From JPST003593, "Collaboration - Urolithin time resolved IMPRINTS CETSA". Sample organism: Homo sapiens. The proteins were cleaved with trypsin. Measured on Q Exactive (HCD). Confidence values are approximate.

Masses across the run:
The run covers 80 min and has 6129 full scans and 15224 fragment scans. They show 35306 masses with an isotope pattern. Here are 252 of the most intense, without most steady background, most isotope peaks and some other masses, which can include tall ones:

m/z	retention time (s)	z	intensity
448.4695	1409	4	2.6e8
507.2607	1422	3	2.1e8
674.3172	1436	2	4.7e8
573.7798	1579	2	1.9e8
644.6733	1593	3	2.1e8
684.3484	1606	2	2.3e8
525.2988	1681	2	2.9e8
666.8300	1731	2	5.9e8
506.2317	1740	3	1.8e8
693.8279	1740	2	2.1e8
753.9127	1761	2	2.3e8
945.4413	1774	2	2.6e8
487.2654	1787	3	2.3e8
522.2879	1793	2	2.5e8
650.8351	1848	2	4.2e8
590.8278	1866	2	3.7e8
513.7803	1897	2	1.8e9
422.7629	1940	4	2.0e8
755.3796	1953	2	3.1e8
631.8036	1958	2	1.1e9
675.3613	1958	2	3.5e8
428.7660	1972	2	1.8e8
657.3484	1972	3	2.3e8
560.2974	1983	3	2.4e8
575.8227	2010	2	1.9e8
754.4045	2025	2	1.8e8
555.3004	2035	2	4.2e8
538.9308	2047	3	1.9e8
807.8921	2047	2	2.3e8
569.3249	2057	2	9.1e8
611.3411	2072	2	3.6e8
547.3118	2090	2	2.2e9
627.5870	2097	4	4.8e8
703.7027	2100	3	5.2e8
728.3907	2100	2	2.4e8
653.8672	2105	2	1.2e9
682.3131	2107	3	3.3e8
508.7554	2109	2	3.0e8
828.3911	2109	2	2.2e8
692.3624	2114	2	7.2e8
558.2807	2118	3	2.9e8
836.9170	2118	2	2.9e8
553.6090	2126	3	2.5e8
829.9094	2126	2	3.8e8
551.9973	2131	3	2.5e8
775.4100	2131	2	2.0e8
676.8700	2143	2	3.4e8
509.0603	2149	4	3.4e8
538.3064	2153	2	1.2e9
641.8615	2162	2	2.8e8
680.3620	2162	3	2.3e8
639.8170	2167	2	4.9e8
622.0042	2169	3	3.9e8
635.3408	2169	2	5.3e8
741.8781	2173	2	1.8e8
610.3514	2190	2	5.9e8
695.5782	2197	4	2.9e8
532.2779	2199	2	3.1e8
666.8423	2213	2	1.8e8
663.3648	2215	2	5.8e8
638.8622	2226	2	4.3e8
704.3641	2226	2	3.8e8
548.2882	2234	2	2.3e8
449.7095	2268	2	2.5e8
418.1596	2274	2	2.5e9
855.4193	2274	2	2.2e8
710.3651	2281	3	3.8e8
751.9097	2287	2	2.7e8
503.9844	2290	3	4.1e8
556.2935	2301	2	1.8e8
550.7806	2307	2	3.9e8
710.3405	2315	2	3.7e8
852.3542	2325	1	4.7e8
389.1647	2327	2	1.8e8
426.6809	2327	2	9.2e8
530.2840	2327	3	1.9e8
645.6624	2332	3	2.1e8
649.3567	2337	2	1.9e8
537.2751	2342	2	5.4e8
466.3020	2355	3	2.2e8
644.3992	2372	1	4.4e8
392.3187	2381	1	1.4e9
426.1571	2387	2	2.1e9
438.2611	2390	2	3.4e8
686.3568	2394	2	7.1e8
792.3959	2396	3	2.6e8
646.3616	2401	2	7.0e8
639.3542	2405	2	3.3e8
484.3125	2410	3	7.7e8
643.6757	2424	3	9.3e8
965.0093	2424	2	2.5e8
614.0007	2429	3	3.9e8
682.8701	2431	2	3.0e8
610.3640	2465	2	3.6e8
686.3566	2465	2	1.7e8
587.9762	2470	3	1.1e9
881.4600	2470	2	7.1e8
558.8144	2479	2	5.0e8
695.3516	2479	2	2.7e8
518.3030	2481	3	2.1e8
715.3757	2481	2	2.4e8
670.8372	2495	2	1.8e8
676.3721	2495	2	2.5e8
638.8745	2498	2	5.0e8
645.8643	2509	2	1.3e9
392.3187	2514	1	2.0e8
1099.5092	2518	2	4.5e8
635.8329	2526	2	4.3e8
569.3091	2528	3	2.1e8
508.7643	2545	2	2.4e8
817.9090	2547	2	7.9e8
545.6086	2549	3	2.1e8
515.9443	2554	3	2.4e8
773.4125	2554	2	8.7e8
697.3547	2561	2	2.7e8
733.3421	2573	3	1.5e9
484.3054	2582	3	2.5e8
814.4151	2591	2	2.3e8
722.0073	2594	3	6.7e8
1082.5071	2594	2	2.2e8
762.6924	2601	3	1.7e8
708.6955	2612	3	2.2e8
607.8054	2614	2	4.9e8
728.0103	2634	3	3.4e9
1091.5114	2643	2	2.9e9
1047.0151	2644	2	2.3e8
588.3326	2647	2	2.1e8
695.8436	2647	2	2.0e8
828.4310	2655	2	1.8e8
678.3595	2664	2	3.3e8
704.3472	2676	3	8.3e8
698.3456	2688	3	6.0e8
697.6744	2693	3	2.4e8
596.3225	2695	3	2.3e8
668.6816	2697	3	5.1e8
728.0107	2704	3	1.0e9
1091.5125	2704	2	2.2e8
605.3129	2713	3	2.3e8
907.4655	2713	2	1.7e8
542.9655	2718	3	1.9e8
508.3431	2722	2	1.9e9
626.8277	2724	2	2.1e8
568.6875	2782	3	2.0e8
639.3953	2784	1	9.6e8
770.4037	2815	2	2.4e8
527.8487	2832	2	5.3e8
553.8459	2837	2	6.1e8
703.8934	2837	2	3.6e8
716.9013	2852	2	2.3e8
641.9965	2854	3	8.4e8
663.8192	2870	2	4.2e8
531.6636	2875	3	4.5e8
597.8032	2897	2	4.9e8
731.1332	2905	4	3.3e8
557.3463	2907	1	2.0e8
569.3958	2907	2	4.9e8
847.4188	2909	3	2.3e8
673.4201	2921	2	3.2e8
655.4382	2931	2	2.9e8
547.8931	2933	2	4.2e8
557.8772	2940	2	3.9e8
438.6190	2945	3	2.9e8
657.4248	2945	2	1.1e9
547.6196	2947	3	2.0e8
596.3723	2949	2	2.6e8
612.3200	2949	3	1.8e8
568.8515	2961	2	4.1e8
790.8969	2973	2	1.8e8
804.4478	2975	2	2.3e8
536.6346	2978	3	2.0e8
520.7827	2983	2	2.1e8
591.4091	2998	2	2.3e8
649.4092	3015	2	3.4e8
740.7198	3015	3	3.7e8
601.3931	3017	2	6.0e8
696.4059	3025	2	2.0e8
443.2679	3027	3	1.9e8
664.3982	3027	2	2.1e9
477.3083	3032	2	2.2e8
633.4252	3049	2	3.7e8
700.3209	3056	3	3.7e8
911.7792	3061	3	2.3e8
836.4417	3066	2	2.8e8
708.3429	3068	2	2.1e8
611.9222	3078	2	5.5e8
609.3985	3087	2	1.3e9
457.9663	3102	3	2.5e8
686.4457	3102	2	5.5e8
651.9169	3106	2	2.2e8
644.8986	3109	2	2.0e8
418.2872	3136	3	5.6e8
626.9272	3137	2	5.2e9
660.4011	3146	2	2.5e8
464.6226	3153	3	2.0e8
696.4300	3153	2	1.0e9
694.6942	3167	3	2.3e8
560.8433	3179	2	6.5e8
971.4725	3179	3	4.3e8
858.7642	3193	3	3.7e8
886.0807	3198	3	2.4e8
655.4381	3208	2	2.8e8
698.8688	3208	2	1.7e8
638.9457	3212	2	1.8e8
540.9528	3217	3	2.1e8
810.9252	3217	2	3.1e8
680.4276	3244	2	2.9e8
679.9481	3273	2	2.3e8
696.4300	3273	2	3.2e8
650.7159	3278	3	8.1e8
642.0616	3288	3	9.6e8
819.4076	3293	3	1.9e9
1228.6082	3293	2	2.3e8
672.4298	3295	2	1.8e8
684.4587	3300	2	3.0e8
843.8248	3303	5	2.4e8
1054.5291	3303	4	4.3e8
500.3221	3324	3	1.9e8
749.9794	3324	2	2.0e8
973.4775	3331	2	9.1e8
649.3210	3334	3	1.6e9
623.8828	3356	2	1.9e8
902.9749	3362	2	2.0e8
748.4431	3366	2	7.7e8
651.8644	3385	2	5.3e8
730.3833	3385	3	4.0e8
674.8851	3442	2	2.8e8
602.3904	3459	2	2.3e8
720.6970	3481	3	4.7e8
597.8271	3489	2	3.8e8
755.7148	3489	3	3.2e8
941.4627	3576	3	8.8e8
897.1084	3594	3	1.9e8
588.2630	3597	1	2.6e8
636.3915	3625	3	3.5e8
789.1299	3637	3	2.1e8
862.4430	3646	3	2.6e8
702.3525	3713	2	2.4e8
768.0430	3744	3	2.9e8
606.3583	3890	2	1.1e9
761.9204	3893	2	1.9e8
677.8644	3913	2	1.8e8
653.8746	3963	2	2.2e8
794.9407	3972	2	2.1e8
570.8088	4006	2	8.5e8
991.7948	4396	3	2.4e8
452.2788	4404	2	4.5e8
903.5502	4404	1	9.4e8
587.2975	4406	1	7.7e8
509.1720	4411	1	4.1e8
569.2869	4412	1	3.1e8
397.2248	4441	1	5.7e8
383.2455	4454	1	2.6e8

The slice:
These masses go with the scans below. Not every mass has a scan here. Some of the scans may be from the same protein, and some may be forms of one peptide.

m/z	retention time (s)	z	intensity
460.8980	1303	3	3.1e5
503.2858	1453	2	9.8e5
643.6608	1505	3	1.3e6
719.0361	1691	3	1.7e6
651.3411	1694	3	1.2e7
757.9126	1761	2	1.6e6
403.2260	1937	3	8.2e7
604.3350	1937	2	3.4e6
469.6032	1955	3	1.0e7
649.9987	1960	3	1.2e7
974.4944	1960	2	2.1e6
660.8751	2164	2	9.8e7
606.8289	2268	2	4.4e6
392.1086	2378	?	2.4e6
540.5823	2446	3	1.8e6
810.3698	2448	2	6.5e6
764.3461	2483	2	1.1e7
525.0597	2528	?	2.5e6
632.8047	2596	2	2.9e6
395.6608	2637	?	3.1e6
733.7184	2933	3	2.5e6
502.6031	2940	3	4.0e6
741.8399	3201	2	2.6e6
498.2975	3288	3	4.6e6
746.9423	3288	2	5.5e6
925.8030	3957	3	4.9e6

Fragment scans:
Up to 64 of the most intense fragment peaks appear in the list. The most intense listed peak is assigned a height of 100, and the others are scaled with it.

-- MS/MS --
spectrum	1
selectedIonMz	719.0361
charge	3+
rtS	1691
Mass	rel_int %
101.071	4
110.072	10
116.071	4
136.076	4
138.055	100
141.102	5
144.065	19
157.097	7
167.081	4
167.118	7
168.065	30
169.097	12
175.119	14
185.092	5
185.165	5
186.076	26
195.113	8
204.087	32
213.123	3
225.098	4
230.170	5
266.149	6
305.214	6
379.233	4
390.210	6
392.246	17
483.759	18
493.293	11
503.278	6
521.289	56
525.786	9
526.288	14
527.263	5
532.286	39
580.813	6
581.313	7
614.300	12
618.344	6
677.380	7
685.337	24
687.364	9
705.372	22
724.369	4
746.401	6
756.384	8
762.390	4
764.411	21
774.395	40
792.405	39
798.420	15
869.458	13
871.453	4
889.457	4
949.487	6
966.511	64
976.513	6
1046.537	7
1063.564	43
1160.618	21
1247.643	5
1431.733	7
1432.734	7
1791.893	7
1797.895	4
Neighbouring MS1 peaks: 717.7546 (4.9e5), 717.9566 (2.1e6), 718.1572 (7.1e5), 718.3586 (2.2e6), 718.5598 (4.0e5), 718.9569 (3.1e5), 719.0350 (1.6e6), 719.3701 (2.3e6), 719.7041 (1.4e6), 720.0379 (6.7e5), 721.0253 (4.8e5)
First choice: [+304.2071]-SEPSSPPPAIASHSQR with O-linked sugar of composition HexNAc1 (+203.079 Da) (unlocalised) - very likely
From: Transcription factor SOX-3 (SOX3, P41225)
Assigned peaks: Imm-Q 101.071 | Imm-H 110.072 | HexNAc fragment oxonium 138.055 | internal PA-CO 141.102 | HexNAc fragment oxonium 144.065 | internal PS-CO 157.097 | internal PS-H2O 167.081 | internal PP-CO 167.118 | HexNAc-2H2O oxonium 168.065 | internal PA 169.097 | y1 175.119 | internal PS 185.092 | HexNAc-H2O oxonium 186.076 | internal PP 195.113 | HexNAc oxonium 204.087 | internal SH 225.098 | internal PPA 266.149 | intact tag 305.214 | internal PPAI 379.233 | y3 390.210 | b1 392.246 | y9++ 483.759 | a2 493.293 | b2-H2O 503.278 | b2 521.289 | y4 527.263 | y10++ 532.286 | y11++ 580.813 | y11++ M+1 581.313 | y5 614.300 | b3 618.344 | a4 677.380 | y6 685.337 | b4-H2O 687.364 | b4 705.372 | a5 764.411 | b5-H2O 774.395 | b5 792.405 | y7 798.420 | y8 869.458 | b6-H2O 871.453 | b6 889.457 | y9-NH3 949.487 | y9 966.511 | Y0++ 976.513 | y10-NH3 1046.537 | y10 1063.564 | y11 1160.618 | y12 1247.643 | y14 1431.733 | y14 M+1 1432.734

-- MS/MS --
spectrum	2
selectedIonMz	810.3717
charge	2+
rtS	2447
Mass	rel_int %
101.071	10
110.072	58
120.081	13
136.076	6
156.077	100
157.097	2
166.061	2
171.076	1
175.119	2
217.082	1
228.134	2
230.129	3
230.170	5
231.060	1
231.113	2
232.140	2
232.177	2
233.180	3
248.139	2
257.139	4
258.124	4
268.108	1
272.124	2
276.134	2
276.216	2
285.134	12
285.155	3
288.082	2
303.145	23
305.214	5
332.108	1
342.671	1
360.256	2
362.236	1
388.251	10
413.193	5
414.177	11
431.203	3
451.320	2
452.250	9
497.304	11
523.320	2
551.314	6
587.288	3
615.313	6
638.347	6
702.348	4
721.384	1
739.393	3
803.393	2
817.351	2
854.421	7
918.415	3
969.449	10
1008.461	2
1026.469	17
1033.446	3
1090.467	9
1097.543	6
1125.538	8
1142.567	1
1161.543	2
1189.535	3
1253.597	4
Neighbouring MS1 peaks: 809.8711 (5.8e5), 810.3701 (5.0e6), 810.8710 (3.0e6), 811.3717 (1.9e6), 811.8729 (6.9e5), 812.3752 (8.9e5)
First choice: [+304.2071]-M[+15.9949]YSTDDGVQFH - near certain
From: 116 kDa U5 small nuclear ribonucleoprotein component (EFTUD2, Q15029)
Assigned peaks: Imm-Q 101.071 | Imm-H 110.072 | Imm-F 120.081 | Imm-Y 136.076 | y1 156.077 | internal GV 157.097 | internal TD 217.082 | internal VQ 228.134 | internal DD 231.060 | internal QF-CO 248.139 | internal DGV 272.124 | internal QF 276.134 | y2-H2O 285.134 | internal GVQ 285.155 | internal DDG 288.082 | y2 303.145 | intact tag 305.214 | internal TDD 332.108 | y3-H2O 413.193 | y3-NH3 414.177 | y3 431.203 | b1 452.250 | b2-CH4SO 551.314 | y5 587.288 | b2 615.313 | b3-CH4SO 638.347 | b3 702.348 | b4-CH4SO 739.393 | b4 803.393 | y7 817.351 | b5-CH4SO 854.421 | b5 918.415 | b6-CH4SO 969.449 | b7-CH4SO 1026.469 | b6 1033.446 | b7 1090.467 | b8-CH4SO 1125.538 | a8 1161.543 | b8 1189.535 | b9-CH4SO 1253.597

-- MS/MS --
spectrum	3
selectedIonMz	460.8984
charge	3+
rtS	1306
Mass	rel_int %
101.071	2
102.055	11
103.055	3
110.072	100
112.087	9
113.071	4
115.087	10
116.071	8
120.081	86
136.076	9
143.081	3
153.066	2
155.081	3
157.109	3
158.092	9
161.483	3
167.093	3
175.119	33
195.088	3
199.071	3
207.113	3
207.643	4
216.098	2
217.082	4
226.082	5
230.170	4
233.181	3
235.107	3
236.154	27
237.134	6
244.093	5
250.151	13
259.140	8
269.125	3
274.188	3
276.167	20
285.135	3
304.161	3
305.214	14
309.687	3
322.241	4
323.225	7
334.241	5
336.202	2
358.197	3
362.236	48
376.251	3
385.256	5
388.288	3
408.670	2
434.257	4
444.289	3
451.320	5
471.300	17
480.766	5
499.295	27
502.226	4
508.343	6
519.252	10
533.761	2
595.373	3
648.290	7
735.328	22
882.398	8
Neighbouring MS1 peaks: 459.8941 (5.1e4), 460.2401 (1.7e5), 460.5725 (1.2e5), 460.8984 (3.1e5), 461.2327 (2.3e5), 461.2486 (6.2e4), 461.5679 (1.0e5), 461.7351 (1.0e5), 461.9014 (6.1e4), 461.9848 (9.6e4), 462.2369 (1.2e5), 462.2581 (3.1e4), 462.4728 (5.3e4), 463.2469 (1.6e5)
First choice: [+304.2071]-GHFSENETR - near certain
From: Serine/threonine-protein kinase 33 (STK33, Q9BYT3)
Assigned peaks: Imm-E 102.055 | Imm-H 110.072 | Imm-R-NH3 112.087 | Imm-F 120.081 | y1-H2O 157.109 | y1-NH3 158.092 | y1 175.119 | internal SE-H2O 199.071 | internal FS-CO 207.113 | internal EN-CO 216.098 | internal SE 217.082 | internal EN-H2O 226.082 | internal FS 235.107 | internal EN 244.093 | b2++ 250.151 | y2-NH3 259.140 | y2 276.167 | internal HF 285.135 | intact tag 305.214 | a1 334.241 | b4-H2O++ 358.197 | b1 362.236 | a2 471.300 | b2 499.295 | y4-NH3 502.226 | y4 519.252 | y5 648.290 | y6 735.328 | y7 882.398

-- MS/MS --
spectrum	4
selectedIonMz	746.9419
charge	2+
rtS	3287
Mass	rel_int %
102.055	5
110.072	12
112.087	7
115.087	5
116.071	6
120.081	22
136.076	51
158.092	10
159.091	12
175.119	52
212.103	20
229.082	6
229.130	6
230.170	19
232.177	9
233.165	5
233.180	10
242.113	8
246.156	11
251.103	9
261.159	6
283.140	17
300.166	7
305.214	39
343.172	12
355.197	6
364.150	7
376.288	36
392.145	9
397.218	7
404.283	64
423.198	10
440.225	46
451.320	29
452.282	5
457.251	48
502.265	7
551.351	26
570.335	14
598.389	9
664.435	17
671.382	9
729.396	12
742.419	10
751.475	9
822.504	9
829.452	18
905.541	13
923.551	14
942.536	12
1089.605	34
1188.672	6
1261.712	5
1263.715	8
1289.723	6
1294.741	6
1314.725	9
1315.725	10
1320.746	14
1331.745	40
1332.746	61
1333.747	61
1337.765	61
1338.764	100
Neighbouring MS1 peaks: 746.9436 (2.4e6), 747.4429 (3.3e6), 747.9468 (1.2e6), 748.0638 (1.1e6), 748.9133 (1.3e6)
First choice: [+304.2071]-VFLSATIPNAR - near certain
From: Exosome RNA helicase MTR4 (MTREX, P42285)
Assigned peaks: Imm-R-NH3 112.087 | Imm-F 120.081 | y1-NH3 158.092 | y1 175.119 | y2-NH3 229.130 | y2 246.156 | internal PNA 283.140 | intact tag 305.214 | y3-NH3 343.172 | a1 376.288 | b1 404.283 | y4-NH3 440.225 | y4 457.251 | b2 551.351 | y5 570.335 | b3 664.435 | y6 671.382 | y7 742.419 | b5 822.504 | y8 829.452 | b6-H2O 905.541 | b6 923.551 | y9 942.536 | y10 1089.605

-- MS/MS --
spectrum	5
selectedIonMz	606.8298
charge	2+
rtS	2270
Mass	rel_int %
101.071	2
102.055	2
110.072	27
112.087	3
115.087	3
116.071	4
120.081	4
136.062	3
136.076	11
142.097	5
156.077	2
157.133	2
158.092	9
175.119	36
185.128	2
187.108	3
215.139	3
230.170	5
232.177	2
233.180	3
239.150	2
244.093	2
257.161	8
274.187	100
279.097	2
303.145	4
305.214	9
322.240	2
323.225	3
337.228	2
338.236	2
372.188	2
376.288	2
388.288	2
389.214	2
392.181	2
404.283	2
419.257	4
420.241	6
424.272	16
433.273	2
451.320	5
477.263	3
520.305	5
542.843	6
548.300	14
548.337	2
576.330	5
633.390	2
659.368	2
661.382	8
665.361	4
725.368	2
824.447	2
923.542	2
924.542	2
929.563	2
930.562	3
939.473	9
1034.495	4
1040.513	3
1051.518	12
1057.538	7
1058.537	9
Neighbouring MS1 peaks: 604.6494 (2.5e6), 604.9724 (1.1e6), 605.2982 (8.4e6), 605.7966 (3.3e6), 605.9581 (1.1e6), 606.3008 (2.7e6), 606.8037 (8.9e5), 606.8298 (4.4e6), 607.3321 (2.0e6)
First choice: [+304.2071]-NEIYDVR - near certain
From: Structural maintenance of chromosomes protein 6 (SMC6, Q96SB8)
Assigned peaks: Imm-E 102.055 | Imm-R-NH3 112.087 | Imm-Y 136.076 | y1-NH3 158.092 | y1 175.119 | y2-NH3 257.161 | y2 274.187 | internal YD 279.097 | intact tag 305.214 | y3-NH3 372.188 | y3 389.214 | internal IYD 392.181 | b1 419.257 | a2 520.305 | b2 548.300 | a3 633.390 | b3 661.382 | y5 665.361 | b4 824.447 | b5 939.473

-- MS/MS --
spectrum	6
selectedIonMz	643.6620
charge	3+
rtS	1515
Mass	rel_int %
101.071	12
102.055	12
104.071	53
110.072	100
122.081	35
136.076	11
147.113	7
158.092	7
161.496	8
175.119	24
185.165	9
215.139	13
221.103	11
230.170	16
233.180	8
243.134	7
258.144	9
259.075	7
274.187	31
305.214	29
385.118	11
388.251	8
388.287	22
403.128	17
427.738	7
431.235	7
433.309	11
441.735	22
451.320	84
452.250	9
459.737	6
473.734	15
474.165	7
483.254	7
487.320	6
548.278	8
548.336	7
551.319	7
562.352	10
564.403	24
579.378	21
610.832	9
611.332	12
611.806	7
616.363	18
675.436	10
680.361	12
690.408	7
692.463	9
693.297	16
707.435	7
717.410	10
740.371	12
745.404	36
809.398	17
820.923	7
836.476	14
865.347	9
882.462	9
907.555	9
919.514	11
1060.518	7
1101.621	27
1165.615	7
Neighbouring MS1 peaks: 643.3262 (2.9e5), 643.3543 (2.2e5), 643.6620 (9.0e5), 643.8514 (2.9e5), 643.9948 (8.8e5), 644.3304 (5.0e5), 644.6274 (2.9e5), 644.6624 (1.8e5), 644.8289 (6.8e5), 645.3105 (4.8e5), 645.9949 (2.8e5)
First choice: [+304.2071]-M[+15.9949]VEEHM[+15.9949]EQQK[+304.2071] - near certain
From: Structural maintenance of chromosomes protein 6 (SMC6, Q96SB8)
Assigned peaks: Imm-Q 101.071 | Imm-E 102.055 | Imm-H 110.072 | intact tag 305.214 | y1-H2O 433.309 | y1 451.320 | b1 452.250 | b5++ 473.734 | y5-H2O++ 483.254 | b2-CH4SO 487.320 | b2 551.319 | y2-NH3 562.352 | y2 579.378 | b3-CH4SO 616.363 | b3 680.361 | y3-NH3 690.408 | y3 707.435 | b4-CH4SO 745.404 | b4 809.398 | y4 836.476 | b5-CH4SO 882.462 | y5-CH4SO 919.514

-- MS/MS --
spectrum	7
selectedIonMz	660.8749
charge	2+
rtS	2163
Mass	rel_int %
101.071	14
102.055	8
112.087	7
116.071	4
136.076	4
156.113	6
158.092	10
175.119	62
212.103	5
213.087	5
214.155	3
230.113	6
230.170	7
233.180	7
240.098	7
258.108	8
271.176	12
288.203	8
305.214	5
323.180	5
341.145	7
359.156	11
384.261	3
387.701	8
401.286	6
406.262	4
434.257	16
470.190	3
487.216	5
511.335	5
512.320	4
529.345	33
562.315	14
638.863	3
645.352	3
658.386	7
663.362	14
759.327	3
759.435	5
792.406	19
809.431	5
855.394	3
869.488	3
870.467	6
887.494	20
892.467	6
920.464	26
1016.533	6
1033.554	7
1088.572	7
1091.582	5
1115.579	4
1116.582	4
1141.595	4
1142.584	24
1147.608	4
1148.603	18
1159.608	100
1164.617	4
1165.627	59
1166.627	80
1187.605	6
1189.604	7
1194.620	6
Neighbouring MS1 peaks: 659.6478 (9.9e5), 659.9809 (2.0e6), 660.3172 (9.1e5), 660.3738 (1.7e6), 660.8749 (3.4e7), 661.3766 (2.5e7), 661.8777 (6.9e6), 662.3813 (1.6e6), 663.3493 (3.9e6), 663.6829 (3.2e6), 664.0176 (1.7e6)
First choice: [+304.2071]-EQTEQILR - near certain
From: Trifunctional purine biosynthetic protein adenosine-3 (GART, P22102)
Assigned peaks: Imm-Q 101.071 | Imm-E 102.055 | Imm-R-NH3 112.087 | y1-NH3 158.092 | y1 175.119 | y2-NH3 271.176 | y2 288.203 | intact tag 305.214 | internal QTE-H2O 341.145 | internal QTE 359.156 | y3-NH3 384.261 | y3 401.286 | a1 406.262 | b1 434.257 | internal QTEQ 487.216 | y4-H2O 511.335 | y4-NH3 512.320 | y4 529.345 | b2 562.315 | b3-H2O 645.352 | y5 658.386 | b3 663.362 | y6 759.435 | b4 792.406 | y7-H2O 869.488 | y7-NH3 870.467 | y7 887.494 | a5 892.467 | b5 920.464 | b6 1033.554

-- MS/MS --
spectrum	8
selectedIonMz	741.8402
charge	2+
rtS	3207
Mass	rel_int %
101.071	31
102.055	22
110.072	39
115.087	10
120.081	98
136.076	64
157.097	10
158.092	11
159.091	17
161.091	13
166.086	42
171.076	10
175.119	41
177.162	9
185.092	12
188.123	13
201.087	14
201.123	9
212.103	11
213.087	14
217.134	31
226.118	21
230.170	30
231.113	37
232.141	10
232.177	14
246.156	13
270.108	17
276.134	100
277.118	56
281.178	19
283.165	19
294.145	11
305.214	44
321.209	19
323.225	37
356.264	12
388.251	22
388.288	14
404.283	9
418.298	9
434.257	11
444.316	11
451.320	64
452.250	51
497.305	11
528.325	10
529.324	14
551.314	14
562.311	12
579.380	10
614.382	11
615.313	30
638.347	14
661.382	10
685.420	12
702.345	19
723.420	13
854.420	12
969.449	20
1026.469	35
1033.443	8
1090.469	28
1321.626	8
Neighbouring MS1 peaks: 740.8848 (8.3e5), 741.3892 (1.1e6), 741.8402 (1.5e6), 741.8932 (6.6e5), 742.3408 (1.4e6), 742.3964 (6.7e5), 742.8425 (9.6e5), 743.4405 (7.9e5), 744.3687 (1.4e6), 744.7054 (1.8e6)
Compared with scan 2, this peptide measures about 137.06 Da lighter. Recurring here: scan 2's b1, b2, b3, b6 and b7. Moved by the same mass: that scan's y2 to 166.086 (y1 here), y3 to 294.145 (y2 here).
First choice: [+304.2071]-M[+15.9949]YSTDDGVQF - near certain
From: 116 kDa U5 small nuclear ribonucleoprotein component (EFTUD2, Q15029)
Assigned peaks: Imm-Q 101.071 | Imm-F 120.081 | Imm-Y 136.076 | y1 166.086 | y2-H2O 276.134 | y2-NH3 277.118 | y2 294.145 | intact tag 305.214 | b1 452.250 | b2-CH4SO 551.314 | b2 615.313 | b3-CH4SO 638.347 | b3 702.345 | b5-CH4SO 854.420 | b6-CH4SO 969.449 | b7-CH4SO 1026.469 | b6 1033.443 | b7 1090.469

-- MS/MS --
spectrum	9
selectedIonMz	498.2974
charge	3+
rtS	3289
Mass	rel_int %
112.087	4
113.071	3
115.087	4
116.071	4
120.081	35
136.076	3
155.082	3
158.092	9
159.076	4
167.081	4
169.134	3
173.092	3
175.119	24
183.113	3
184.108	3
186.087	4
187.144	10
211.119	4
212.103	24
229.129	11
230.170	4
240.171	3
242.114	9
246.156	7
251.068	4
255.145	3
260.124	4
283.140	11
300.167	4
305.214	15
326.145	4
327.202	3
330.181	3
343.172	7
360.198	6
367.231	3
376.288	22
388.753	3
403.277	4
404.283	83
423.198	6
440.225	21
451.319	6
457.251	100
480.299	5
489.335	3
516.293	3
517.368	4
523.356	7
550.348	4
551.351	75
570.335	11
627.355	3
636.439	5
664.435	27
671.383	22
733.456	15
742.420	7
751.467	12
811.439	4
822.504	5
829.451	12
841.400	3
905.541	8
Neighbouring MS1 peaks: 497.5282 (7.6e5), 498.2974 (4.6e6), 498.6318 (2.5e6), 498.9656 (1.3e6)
The same neutral mass as scan 4, in a different charge state and at about the same time. Shared peaks include scan 4's b5, y1, y2, y4, y5, y6, y7 and y8.
First choice: [+304.2071]-VFLSATIPNAR - near certain
From: Exosome RNA helicase MTR4 (MTREX, P42285)
Assigned peaks: Imm-R-NH3 112.087 | Imm-F 120.081 | internal AT-H2O 155.082 | y1-NH3 158.092 | internal SA 159.076 | internal AT 173.092 | y1 175.119 | internal PN-CO 184.108 | internal NA 186.087 | internal PN 212.103 | y4++ 229.129 | internal SAT-H2O 242.114 | y2 246.156 | internal SAT 260.124 | internal PNA 283.140 | intact tag 305.214 | y3-NH3 343.172 | y3 360.198 | a1 376.288 | b1 404.283 | y4-NH3 440.225 | y4 457.251 | a2 523.356 | b2 551.351 | y5 570.335 | a3 636.439 | b3 664.435 | y6 671.383 | b4-H2O 733.456 | y7 742.420 | b4 751.467 | y8-H2O 811.439 | b5 822.504 | y8 829.451 | b6-H2O 905.541

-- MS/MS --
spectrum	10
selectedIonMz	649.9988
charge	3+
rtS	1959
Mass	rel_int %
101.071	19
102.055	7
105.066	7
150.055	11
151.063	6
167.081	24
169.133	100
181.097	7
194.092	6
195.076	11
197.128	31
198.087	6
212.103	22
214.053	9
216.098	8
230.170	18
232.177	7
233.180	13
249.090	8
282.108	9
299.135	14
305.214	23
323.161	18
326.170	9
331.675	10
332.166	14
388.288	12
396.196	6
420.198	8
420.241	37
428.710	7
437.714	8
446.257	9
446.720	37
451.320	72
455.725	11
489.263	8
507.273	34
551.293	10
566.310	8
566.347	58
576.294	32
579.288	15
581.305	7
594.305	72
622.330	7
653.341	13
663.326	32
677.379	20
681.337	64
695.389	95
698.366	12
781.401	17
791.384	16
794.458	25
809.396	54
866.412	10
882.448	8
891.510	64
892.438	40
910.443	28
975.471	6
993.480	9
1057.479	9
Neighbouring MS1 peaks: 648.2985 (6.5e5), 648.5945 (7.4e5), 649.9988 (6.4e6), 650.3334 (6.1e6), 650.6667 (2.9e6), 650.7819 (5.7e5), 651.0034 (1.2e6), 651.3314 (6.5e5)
First choice: [+304.2071]-DSSSQTM[+15.9949]PVEDK[+304.2071] - near certain
From: Cip1-interacting zinc finger protein (CIZ1, Q9ULV3)
Assigned peaks: Imm-Q 101.071 | Imm-E 102.055 | internal PV-CO 169.133 | internal PV 197.128 | internal SQ-H2O 198.087 | internal SQ 216.098 | internal TM[+15.9949] 249.090 | intact tag 305.214 | internal PVE 326.170 | b1 420.241 | y5++ 446.257 | y1 451.320 | b2-H2O 489.263 | b2 507.273 | a3 566.310 | y2 566.347 | b3-H2O 576.294 | b3 594.305 | a4 653.341 | b4-H2O 663.326 | y3-H2O 677.379 | b4 681.337 | y3 695.389 | a5 781.401 | b5-H2O 791.384 | y4 794.458 | b5 809.396 | a6 882.448 | y5 891.510 | b6-H2O 892.438 | b6 910.443 | b7-CH4SO 993.480 | b7 1057.479

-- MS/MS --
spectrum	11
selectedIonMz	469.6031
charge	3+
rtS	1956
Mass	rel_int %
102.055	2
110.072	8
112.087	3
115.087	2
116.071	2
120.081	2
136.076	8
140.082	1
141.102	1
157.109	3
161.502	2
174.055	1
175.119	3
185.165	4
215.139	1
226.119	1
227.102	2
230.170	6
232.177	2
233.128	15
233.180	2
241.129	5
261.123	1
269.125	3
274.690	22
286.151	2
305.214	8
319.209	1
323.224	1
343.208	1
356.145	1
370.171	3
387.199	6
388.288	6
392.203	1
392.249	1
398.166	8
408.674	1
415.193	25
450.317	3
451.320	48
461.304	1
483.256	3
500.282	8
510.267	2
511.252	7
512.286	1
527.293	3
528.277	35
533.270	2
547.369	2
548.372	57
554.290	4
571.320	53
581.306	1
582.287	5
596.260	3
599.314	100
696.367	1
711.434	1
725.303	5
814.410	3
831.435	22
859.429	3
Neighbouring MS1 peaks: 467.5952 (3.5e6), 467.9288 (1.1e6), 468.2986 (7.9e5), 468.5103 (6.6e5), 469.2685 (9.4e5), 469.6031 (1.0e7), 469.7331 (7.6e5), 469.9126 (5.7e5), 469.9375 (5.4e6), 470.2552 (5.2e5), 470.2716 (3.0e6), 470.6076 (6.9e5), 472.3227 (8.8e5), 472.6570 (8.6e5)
First choice: REELAPYPK[+304.2071] - near certain
From: Polyglutamine-binding protein 1 (PQBP1, O60828)
Assigned peaks: Imm-E 102.055 | Imm-R-NH3 112.087 | Imm-Y 136.076 | internal PY-CO 233.128 | internal PY 261.123 | b2-NH3 269.125 | y2++ 274.690 | b2 286.151 | intact tag 305.214 | a3 387.199 | b3-NH3 398.166 | b3 415.193 | y1 451.320 | a4 500.282 | b4-H2O 510.267 | b4-NH3 511.252 | b4 528.277 | y2 548.372 | a5 571.320 | b5-H2O 581.306 | b5-NH3 582.287 | b5 599.314 | b6 696.367 | y3 711.434 | a7 831.435 | b7 859.429

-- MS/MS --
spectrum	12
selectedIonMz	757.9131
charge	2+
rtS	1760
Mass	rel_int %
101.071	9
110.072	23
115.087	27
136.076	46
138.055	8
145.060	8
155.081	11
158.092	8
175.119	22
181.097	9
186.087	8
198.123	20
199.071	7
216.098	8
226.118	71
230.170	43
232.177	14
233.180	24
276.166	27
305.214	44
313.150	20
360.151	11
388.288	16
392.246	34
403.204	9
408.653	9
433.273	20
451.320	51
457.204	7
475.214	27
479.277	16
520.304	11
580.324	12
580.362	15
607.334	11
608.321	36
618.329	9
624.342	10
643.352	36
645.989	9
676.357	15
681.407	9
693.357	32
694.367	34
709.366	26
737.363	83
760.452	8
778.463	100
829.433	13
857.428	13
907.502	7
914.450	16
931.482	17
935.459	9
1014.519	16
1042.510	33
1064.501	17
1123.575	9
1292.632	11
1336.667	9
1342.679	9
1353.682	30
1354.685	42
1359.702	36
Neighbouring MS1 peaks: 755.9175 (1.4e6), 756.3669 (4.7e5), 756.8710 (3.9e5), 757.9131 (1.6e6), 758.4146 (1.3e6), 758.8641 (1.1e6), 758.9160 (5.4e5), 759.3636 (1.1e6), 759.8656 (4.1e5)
First choice: [+304.2071]-SSEEPTEK[+304.2071] - near certain
From: Cip1-interacting zinc finger protein (CIZ1, Q9ULV3)
Assigned peaks: intact tag 305.214 | b1 392.246 | y1 451.320 | b2 479.277 | a3 580.324 | y2 580.362 | b3 608.321 | y3 681.407 | a4 709.366 | b4 737.363 | y4-H2O 760.452 | y4 778.463 | y5 907.502 | b6 935.459 | b7 1064.501 | y7 1123.575

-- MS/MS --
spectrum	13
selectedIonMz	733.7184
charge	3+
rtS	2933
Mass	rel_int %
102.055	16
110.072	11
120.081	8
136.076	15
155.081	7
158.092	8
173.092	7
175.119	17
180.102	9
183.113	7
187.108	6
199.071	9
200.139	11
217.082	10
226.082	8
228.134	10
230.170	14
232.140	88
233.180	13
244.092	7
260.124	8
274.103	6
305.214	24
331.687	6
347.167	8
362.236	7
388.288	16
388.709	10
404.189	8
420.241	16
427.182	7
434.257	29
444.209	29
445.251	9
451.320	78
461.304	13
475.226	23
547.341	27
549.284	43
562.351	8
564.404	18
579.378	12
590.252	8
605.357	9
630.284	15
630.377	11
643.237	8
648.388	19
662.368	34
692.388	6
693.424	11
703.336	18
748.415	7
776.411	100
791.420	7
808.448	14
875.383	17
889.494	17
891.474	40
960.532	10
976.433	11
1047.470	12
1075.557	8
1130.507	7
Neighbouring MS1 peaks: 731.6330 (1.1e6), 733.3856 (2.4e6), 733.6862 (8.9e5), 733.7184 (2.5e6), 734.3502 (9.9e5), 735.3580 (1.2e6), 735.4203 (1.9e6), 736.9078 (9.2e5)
First choice: [+304.2071]-DELNLADSEVDNQK[+304.2071] picked at isotope +1 - near certain
From: Structural maintenance of chromosomes protein 6 (SMC6, Q96SB8)
Assigned peaks: Imm-E 102.055 | internal ADS 274.103 | intact tag 305.214 | b1 420.241 | y1 451.320 | b2 549.284 | y2-NH3 562.351 | y2 579.378 | b3 662.368 | y3 693.424 | a4 748.415 | b4 776.411 | y4-NH3 791.420 | y4 808.448 | b5 889.494 | b6 960.532 | b7 1075.557

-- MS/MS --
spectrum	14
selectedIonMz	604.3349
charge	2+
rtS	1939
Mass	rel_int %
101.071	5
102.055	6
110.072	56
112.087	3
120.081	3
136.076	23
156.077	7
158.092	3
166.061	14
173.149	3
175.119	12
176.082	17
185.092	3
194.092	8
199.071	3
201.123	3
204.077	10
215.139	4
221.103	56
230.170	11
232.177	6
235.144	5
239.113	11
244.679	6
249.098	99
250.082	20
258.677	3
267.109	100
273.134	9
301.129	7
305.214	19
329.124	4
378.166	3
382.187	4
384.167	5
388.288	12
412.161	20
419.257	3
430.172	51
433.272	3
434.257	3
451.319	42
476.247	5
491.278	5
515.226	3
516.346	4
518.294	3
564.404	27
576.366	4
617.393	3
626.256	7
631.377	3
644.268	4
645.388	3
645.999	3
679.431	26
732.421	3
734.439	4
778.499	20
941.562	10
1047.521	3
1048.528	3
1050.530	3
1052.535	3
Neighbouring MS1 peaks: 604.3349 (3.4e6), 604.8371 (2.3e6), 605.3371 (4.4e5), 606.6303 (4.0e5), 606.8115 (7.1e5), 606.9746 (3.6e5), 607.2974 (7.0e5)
First choice: EHYVDLK[+304.2071] - near certain
From: Nucleoside diphosphate kinase A (NME1, P15531) (or a close relative)
Assigned peaks: a1 102.055 | Imm-H 110.072 | Imm-Y 136.076 | a2 239.113 | b2-H2O 249.098 | b2 267.109 | internal HY-CO 273.134 | internal HY 301.129 | intact tag 305.214 | internal YVD 378.166 | b3-H2O 412.161 | b3 430.172 | y1 451.319 | internal HYVD 515.226 | y2 564.404 | b5-H2O 626.256 | b5 644.268 | y3 679.431 | y4 778.499 | y5 941.562

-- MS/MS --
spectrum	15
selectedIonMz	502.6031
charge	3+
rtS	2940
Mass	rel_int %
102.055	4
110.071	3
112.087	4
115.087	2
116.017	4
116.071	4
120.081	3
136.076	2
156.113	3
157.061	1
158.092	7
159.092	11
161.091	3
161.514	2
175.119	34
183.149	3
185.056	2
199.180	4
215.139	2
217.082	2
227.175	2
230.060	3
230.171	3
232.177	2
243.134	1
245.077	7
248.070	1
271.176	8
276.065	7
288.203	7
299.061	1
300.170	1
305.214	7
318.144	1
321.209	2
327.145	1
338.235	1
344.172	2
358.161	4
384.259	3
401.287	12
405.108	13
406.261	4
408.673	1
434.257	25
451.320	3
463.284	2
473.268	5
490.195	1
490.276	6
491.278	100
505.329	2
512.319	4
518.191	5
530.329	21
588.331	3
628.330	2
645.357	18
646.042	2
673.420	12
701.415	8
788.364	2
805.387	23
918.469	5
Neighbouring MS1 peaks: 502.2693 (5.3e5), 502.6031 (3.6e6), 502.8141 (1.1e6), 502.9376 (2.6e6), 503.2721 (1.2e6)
First choice: [+304.2071]-EGPLC[+57.0215]DELIR - near certain
From: 116 kDa U5 small nuclear ribonucleoprotein component (EFTUD2, Q15029)
Assigned peaks: Imm-E 102.055 | Imm-R-NH3 112.087 | y1-NH3 158.092 | y1 175.119 | internal LI-CO 199.180 | internal EL-CO 215.139 | internal DE-CO 217.082 | internal LI 227.175 | internal EL 243.134 | internal DE 245.077 | internal C[+57.0215]D-CO 248.070 | y2-NH3 271.176 | internal C[+57.0215]D 276.065 | y2 288.203 | intact tag 305.214 | internal DEL 358.161 | y3-NH3 384.259 | y3 401.287 | internal C[+57.0215]DE 405.108 | a1 406.261 | b1 434.257 | a2 463.284 | b2-H2O 473.268 | b2 491.278 | y4-H2O 512.319 | internal LC[+57.0215]DE 518.191 | y4 530.329 | b3 588.331 | y5-NH3 628.330 | y5 645.357 | a4 673.420 | b4 701.415 | y6-NH3 788.364 | y6 805.387 | y7 918.469

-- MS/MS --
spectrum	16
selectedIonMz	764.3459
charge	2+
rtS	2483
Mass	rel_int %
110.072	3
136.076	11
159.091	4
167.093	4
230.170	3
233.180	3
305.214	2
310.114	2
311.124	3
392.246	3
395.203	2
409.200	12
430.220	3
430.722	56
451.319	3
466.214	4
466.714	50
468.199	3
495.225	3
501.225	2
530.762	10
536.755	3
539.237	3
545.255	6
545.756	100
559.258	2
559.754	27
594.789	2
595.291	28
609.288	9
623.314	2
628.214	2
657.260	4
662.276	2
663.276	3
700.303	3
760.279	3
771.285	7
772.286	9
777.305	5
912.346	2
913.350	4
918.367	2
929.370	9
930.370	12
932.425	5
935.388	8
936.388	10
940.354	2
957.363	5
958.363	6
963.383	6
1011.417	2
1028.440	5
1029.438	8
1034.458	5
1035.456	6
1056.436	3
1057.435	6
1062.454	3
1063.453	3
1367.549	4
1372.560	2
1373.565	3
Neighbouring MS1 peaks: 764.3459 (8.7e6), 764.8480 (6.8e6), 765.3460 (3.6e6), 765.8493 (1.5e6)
First choice: [+304.2071]-SC[+57.0215]AH[+57.0215]DWVYE - toss-up
From: a variant or close relative of Nucleoside diphosphate kinase A (NME1, P15531), if the peptide is right
Assigned peaks: Imm-H 110.072 | Imm-Y 136.076 | Imm-W 159.091 | intact tag 305.214 | y2 311.124 | b1 392.246 | b4++ 409.200 | b5++ 466.714 | b6++ 559.754 | b7++ 609.288 | b3 623.314 | b5 932.425

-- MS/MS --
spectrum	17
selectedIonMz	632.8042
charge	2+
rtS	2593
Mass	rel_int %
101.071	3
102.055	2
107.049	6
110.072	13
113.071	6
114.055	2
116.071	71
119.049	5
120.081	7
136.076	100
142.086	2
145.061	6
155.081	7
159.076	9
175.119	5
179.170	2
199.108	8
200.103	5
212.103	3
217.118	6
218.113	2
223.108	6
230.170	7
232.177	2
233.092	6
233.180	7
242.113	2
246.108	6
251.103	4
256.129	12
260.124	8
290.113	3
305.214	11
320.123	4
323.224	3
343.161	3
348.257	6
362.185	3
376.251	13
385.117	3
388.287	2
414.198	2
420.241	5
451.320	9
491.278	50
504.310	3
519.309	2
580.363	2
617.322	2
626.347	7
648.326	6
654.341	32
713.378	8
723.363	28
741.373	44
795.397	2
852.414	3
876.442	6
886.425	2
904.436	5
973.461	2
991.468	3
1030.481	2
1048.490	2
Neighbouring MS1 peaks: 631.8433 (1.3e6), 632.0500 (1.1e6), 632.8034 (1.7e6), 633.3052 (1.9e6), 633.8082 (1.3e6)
First choice: [+304.2071]-ADYSYSGTP - near certain
From: Protein unc-119 homolog A (UNC119, Q13432)
Assigned peaks: y1 116.071 | Imm-Y 136.076 | internal SG 145.061 | internal GT 159.076 | y2-H2O 199.108 | y2 217.118 | internal YS-CO 223.108 | internal YS-H2O 233.092 | internal SGT 246.108 | internal YS 251.103 | y3-H2O 256.129 | intact tag 305.214 | y4-H2O 343.161 | a1 348.257 | b1 376.251 | b2 491.278 | a3 626.347 | b3 654.341 | a4 713.378 | b4-H2O 723.363 | b4 741.373 | a5 876.442 | b5-H2O 886.425 | b5 904.436 | b6-H2O 973.461 | b6 991.468 | b7-H2O 1030.481 | b7 1048.490

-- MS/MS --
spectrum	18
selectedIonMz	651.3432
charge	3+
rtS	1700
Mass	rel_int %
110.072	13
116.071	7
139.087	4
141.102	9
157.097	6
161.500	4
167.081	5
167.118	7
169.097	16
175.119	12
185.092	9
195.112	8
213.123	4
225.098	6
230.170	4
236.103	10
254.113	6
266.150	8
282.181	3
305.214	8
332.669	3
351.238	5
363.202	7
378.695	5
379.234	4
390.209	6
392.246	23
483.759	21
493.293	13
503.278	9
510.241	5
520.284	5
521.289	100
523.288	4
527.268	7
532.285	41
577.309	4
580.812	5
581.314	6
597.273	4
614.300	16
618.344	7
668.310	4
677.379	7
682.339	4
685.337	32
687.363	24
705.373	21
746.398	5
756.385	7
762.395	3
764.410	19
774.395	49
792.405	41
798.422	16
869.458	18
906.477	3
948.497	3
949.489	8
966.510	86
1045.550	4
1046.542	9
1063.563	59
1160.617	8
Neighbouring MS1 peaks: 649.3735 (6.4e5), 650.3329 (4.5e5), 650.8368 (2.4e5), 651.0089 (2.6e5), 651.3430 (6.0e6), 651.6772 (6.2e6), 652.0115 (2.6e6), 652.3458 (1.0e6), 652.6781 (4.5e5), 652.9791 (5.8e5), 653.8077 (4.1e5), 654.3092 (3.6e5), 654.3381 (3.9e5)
First choice: [+304.2071]-SEPSSPPPAIASHSQR - near certain
From: Transcription factor SOX-3 (SOX3, P41225)
Assigned peaks: Imm-H 110.072 | internal PA-CO 141.102 | internal PS-CO 157.097 | internal PS-H2O 167.081 | internal PP-CO 167.118 | internal PA 169.097 | y1 175.119 | internal PS 185.092 | internal PP 195.112 | internal SH 225.098 | internal PPA 266.150 | internal PAI 282.181 | intact tag 305.214 | internal PPPA 363.202 | internal PPAI 379.234 | y3 390.209 | b1 392.246 | y9++ 483.759 | a2 493.293 | b2-H2O 503.278 | y4-NH3 510.241 | b2 521.289 | y4 527.268 | y10++ 532.285 | internal PAIASH 577.309 | y11++ 580.812 | y11++ M+1 581.314 | y5-NH3 597.273 | y5 614.300 | b3 618.344 | y6-NH3 668.310 | a4 677.379 | y6 685.337 | b4-H2O 687.363 | b4 705.373 | a5 764.410 | b5-H2O 774.395 | b5 792.405 | y7 798.422 | y8 869.458 | y9-H2O 948.497 | y9-NH3 949.489 | y9 966.510 | y10-H2O 1045.550 | y10-NH3 1046.542 | y10 1063.563 | y11 1160.617

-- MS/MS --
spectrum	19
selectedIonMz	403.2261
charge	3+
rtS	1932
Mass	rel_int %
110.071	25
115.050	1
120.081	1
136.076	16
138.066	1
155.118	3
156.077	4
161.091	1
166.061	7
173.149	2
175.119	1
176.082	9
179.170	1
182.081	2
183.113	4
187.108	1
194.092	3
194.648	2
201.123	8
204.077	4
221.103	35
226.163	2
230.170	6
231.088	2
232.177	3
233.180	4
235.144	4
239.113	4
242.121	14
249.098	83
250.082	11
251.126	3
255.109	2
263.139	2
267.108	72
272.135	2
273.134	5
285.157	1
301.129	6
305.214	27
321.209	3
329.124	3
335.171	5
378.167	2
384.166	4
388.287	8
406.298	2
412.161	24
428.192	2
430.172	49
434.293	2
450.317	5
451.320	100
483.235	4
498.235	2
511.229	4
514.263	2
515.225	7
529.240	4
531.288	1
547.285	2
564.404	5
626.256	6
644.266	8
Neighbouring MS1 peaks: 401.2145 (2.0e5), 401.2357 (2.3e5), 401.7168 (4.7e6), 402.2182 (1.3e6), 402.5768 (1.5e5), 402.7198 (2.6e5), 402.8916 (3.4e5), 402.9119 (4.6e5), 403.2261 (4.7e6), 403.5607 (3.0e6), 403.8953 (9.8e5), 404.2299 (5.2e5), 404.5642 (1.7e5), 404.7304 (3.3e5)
Same neutral mass as scan 14, in a different charge state and at about the same time. The peaks in common include scan 14's b2, b3, b5, y1 and y2.
First choice: EHYVDLK[+304.2071] - very likely
From: Nucleoside diphosphate kinase A (NME1, P15531) (or a close relative)
Assigned peaks: Imm-H 110.071 | Imm-Y 136.076 | y1++ 226.163 | internal YV-CO 235.144 | a2 239.113 | b2-H2O 249.098 | internal YV 263.139 | b2 267.108 | internal HY-CO 273.134 | internal HY 301.129 | intact tag 305.214 | internal YVD 378.167 | b3-H2O 412.161 | b3 430.172 | y1-NH3 434.293 | y1 451.320 | b4-H2O 511.229 | internal HYVD 515.225 | b4 529.240 | y2 564.404 | b5-H2O 626.256 | b5 644.266

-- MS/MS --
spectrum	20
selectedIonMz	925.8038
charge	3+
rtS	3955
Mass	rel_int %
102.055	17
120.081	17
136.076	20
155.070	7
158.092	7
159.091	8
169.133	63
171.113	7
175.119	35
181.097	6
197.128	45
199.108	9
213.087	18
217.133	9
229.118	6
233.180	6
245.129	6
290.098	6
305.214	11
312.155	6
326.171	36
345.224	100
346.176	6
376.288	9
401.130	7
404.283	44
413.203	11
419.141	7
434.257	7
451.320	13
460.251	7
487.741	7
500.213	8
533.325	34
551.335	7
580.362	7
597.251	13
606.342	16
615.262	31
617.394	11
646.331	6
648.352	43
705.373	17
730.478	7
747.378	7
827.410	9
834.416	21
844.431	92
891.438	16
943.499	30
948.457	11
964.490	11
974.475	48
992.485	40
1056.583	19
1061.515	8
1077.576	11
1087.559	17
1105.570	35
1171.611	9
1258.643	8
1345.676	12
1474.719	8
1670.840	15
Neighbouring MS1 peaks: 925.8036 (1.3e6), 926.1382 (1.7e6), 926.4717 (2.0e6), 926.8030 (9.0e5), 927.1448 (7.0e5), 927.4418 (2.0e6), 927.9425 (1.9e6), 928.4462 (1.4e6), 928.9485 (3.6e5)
First choice: [+304.2071]-VEN[+0.9840]GEGTIPVESSDIVPTWDGIR - near certain
From: Double-stranded RNA-specific adenosine deaminase (ADAR, P55265)
Assigned peaks: Imm-E 102.055 | y1-NH3 158.092 | Imm-W 159.091 | internal PV-CO 169.133 | internal GI 171.113 | y1 175.119 | internal PT-H2O 181.097 | internal PV 197.128 | internal PT 199.108 | internal VE 229.118 | internal SSD 290.098 | intact tag 305.214 | internal PVE 326.171 | y3 345.224 | a1 376.288 | b1 404.283 | internal PVES 413.203 | internal ESSD 419.141 | y4 460.251 | internal PTWD 500.213 | b2 533.325 | internal PVESSD 615.262 | y5 646.331 | b3 648.352 | b4 705.373 | y6 747.378 | y7-NH3 827.410 | b5 834.416 | y7 844.431 | b6 891.438 | y8 943.499 | a7 964.490 | b7-H2O 974.475 | b7 992.485 | y9 1056.583 | a8 1077.576 | b8-H2O 1087.559 | b8 1105.570 | y10 1171.611 | y11 1258.643 | y12 1345.676 | y13 1474.719 | y15 1670.840

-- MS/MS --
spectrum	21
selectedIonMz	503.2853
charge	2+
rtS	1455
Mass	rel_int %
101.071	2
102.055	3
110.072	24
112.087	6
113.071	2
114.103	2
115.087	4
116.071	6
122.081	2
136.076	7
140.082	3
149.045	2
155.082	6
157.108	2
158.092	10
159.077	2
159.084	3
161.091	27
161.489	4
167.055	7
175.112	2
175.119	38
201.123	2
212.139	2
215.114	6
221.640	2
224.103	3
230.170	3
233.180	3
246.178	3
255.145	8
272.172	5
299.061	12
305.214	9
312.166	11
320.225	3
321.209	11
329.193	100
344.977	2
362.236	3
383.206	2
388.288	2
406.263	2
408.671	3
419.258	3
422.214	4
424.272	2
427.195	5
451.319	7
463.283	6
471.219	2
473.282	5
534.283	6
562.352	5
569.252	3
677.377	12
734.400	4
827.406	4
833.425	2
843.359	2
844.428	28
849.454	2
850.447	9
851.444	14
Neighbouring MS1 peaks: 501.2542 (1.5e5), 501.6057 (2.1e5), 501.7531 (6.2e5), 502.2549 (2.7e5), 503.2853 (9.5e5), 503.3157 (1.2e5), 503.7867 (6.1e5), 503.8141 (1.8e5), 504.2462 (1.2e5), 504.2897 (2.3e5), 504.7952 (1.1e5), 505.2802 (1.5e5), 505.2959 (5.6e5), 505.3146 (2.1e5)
First choice: [+304.2071]-GTVDGPR - very likely
From: Double-stranded RNA-specific adenosine deaminase (ADAR, P55265)
Assigned peaks: Imm-R-NH3 112.087 | internal GP 155.082 | y1-H2O 157.108 | y1-NH3 158.092 | y1 175.119 | internal TV 201.123 | y2-NH3 255.145 | y2 272.172 | intact tag 305.214 | y3-NH3 312.166 | y3 329.193 | b1 362.236 | y4-NH3 427.195 | b2 463.283 | b3 562.352 | b4 677.377 | b5 734.400

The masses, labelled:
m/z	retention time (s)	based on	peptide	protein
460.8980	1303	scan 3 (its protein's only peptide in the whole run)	[+304.2071]-GHFSENETR	STK33 (rests on one peptide)
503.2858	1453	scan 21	[+304.2071]-GTVDGPR	ADAR
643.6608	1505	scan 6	[+304.2071]-M[+15.9949]VEEHM[+15.9949]EQQK[+304.2071]	SMC6
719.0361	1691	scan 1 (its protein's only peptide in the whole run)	[+304.2071]-SEPSSPPPAIASHSQR with O-linked sugar of composition HexNAc1 (+203.079 Da); the site is not settled	SOX3 (rests on one peptide)
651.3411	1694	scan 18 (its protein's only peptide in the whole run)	[+304.2071]-SEPSSPPPAIASHSQR	SOX3 (rests on one peptide)
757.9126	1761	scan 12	[+304.2071]-SSEEPTEK[+304.2071]	CIZ1
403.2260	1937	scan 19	EHYVDLK[+304.2071]	NME1 (or a close relative)
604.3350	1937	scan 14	EHYVDLK[+304.2071]	NME1 (or a close relative)
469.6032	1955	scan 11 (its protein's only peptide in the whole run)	REELAPYPK[+304.2071]	PQBP1 (rests on one peptide)
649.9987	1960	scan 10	[+304.2071]-DSSSQTM[+15.9949]PVEDK[+304.2071]	CIZ1
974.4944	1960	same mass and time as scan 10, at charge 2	[+304.2071]-DSSSQTM[+15.9949]PVEDK[+304.2071]	CIZ1
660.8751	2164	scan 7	[+304.2071]-EQTEQILR	GART
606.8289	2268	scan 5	[+304.2071]-NEIYDVR	SMC6
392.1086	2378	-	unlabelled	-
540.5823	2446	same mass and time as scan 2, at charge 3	[+304.2071]-M[+15.9949]YSTDDGVQFH	EFTUD2
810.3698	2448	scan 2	[+304.2071]-M[+15.9949]YSTDDGVQFH	EFTUD2
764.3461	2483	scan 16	[+304.2071]-SC[+57.0215]AH[+57.0215]DWVYE (uncertain)	a variant or close relative of NME1, if the peptide is right
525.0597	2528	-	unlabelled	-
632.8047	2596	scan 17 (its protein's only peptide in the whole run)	[+304.2071]-ADYSYSGTP	UNC119 (rests on one peptide)
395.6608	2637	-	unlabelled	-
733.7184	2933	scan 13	[+304.2071]-DELNLADSEVDNQK[+304.2071] picked at isotope +1	SMC6
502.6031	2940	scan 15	[+304.2071]-EGPLC[+57.0215]DELIR	EFTUD2
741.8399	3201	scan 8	[+304.2071]-M[+15.9949]YSTDDGVQF	EFTUD2
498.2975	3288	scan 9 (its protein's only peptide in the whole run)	[+304.2071]-VFLSATIPNAR	MTREX (rests on one peptide)
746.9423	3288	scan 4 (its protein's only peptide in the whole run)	[+304.2071]-VFLSATIPNAR	MTREX (rests on one peptide)
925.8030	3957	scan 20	[+304.2071]-VEN[+0.9840]GEGTIPVESSDIVPTWDGIR	ADAR

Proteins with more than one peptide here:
- Scans 2, 8 and 15: 3 peptides of 116 kDa U5 small nuclear ribonucleoprotein component (EFTUD2, Q15029). These scans cover residues 481-491 and 776-785 of its 972 residues.
- Scans 5, 6 and 13: 3 peptides of Structural maintenance of chromosomes protein 6 (SMC6, Q96SB8). These scans cover residues 569-575, 754-763 and 799-812 of its 1091 residues.
- Scans 10 and 12: 2 peptides of Cip1-interacting zinc finger protein (CIZ1, Q9ULV3). These scans cover residues 197-208 and 264-271 of its 898 residues.
- Scans 20 and 21: 2 peptides of Double-stranded RNA-specific adenosine deaminase (ADAR, P55265). These scans cover residues 1004-1026 and 1144-1150 of its 1226 residues.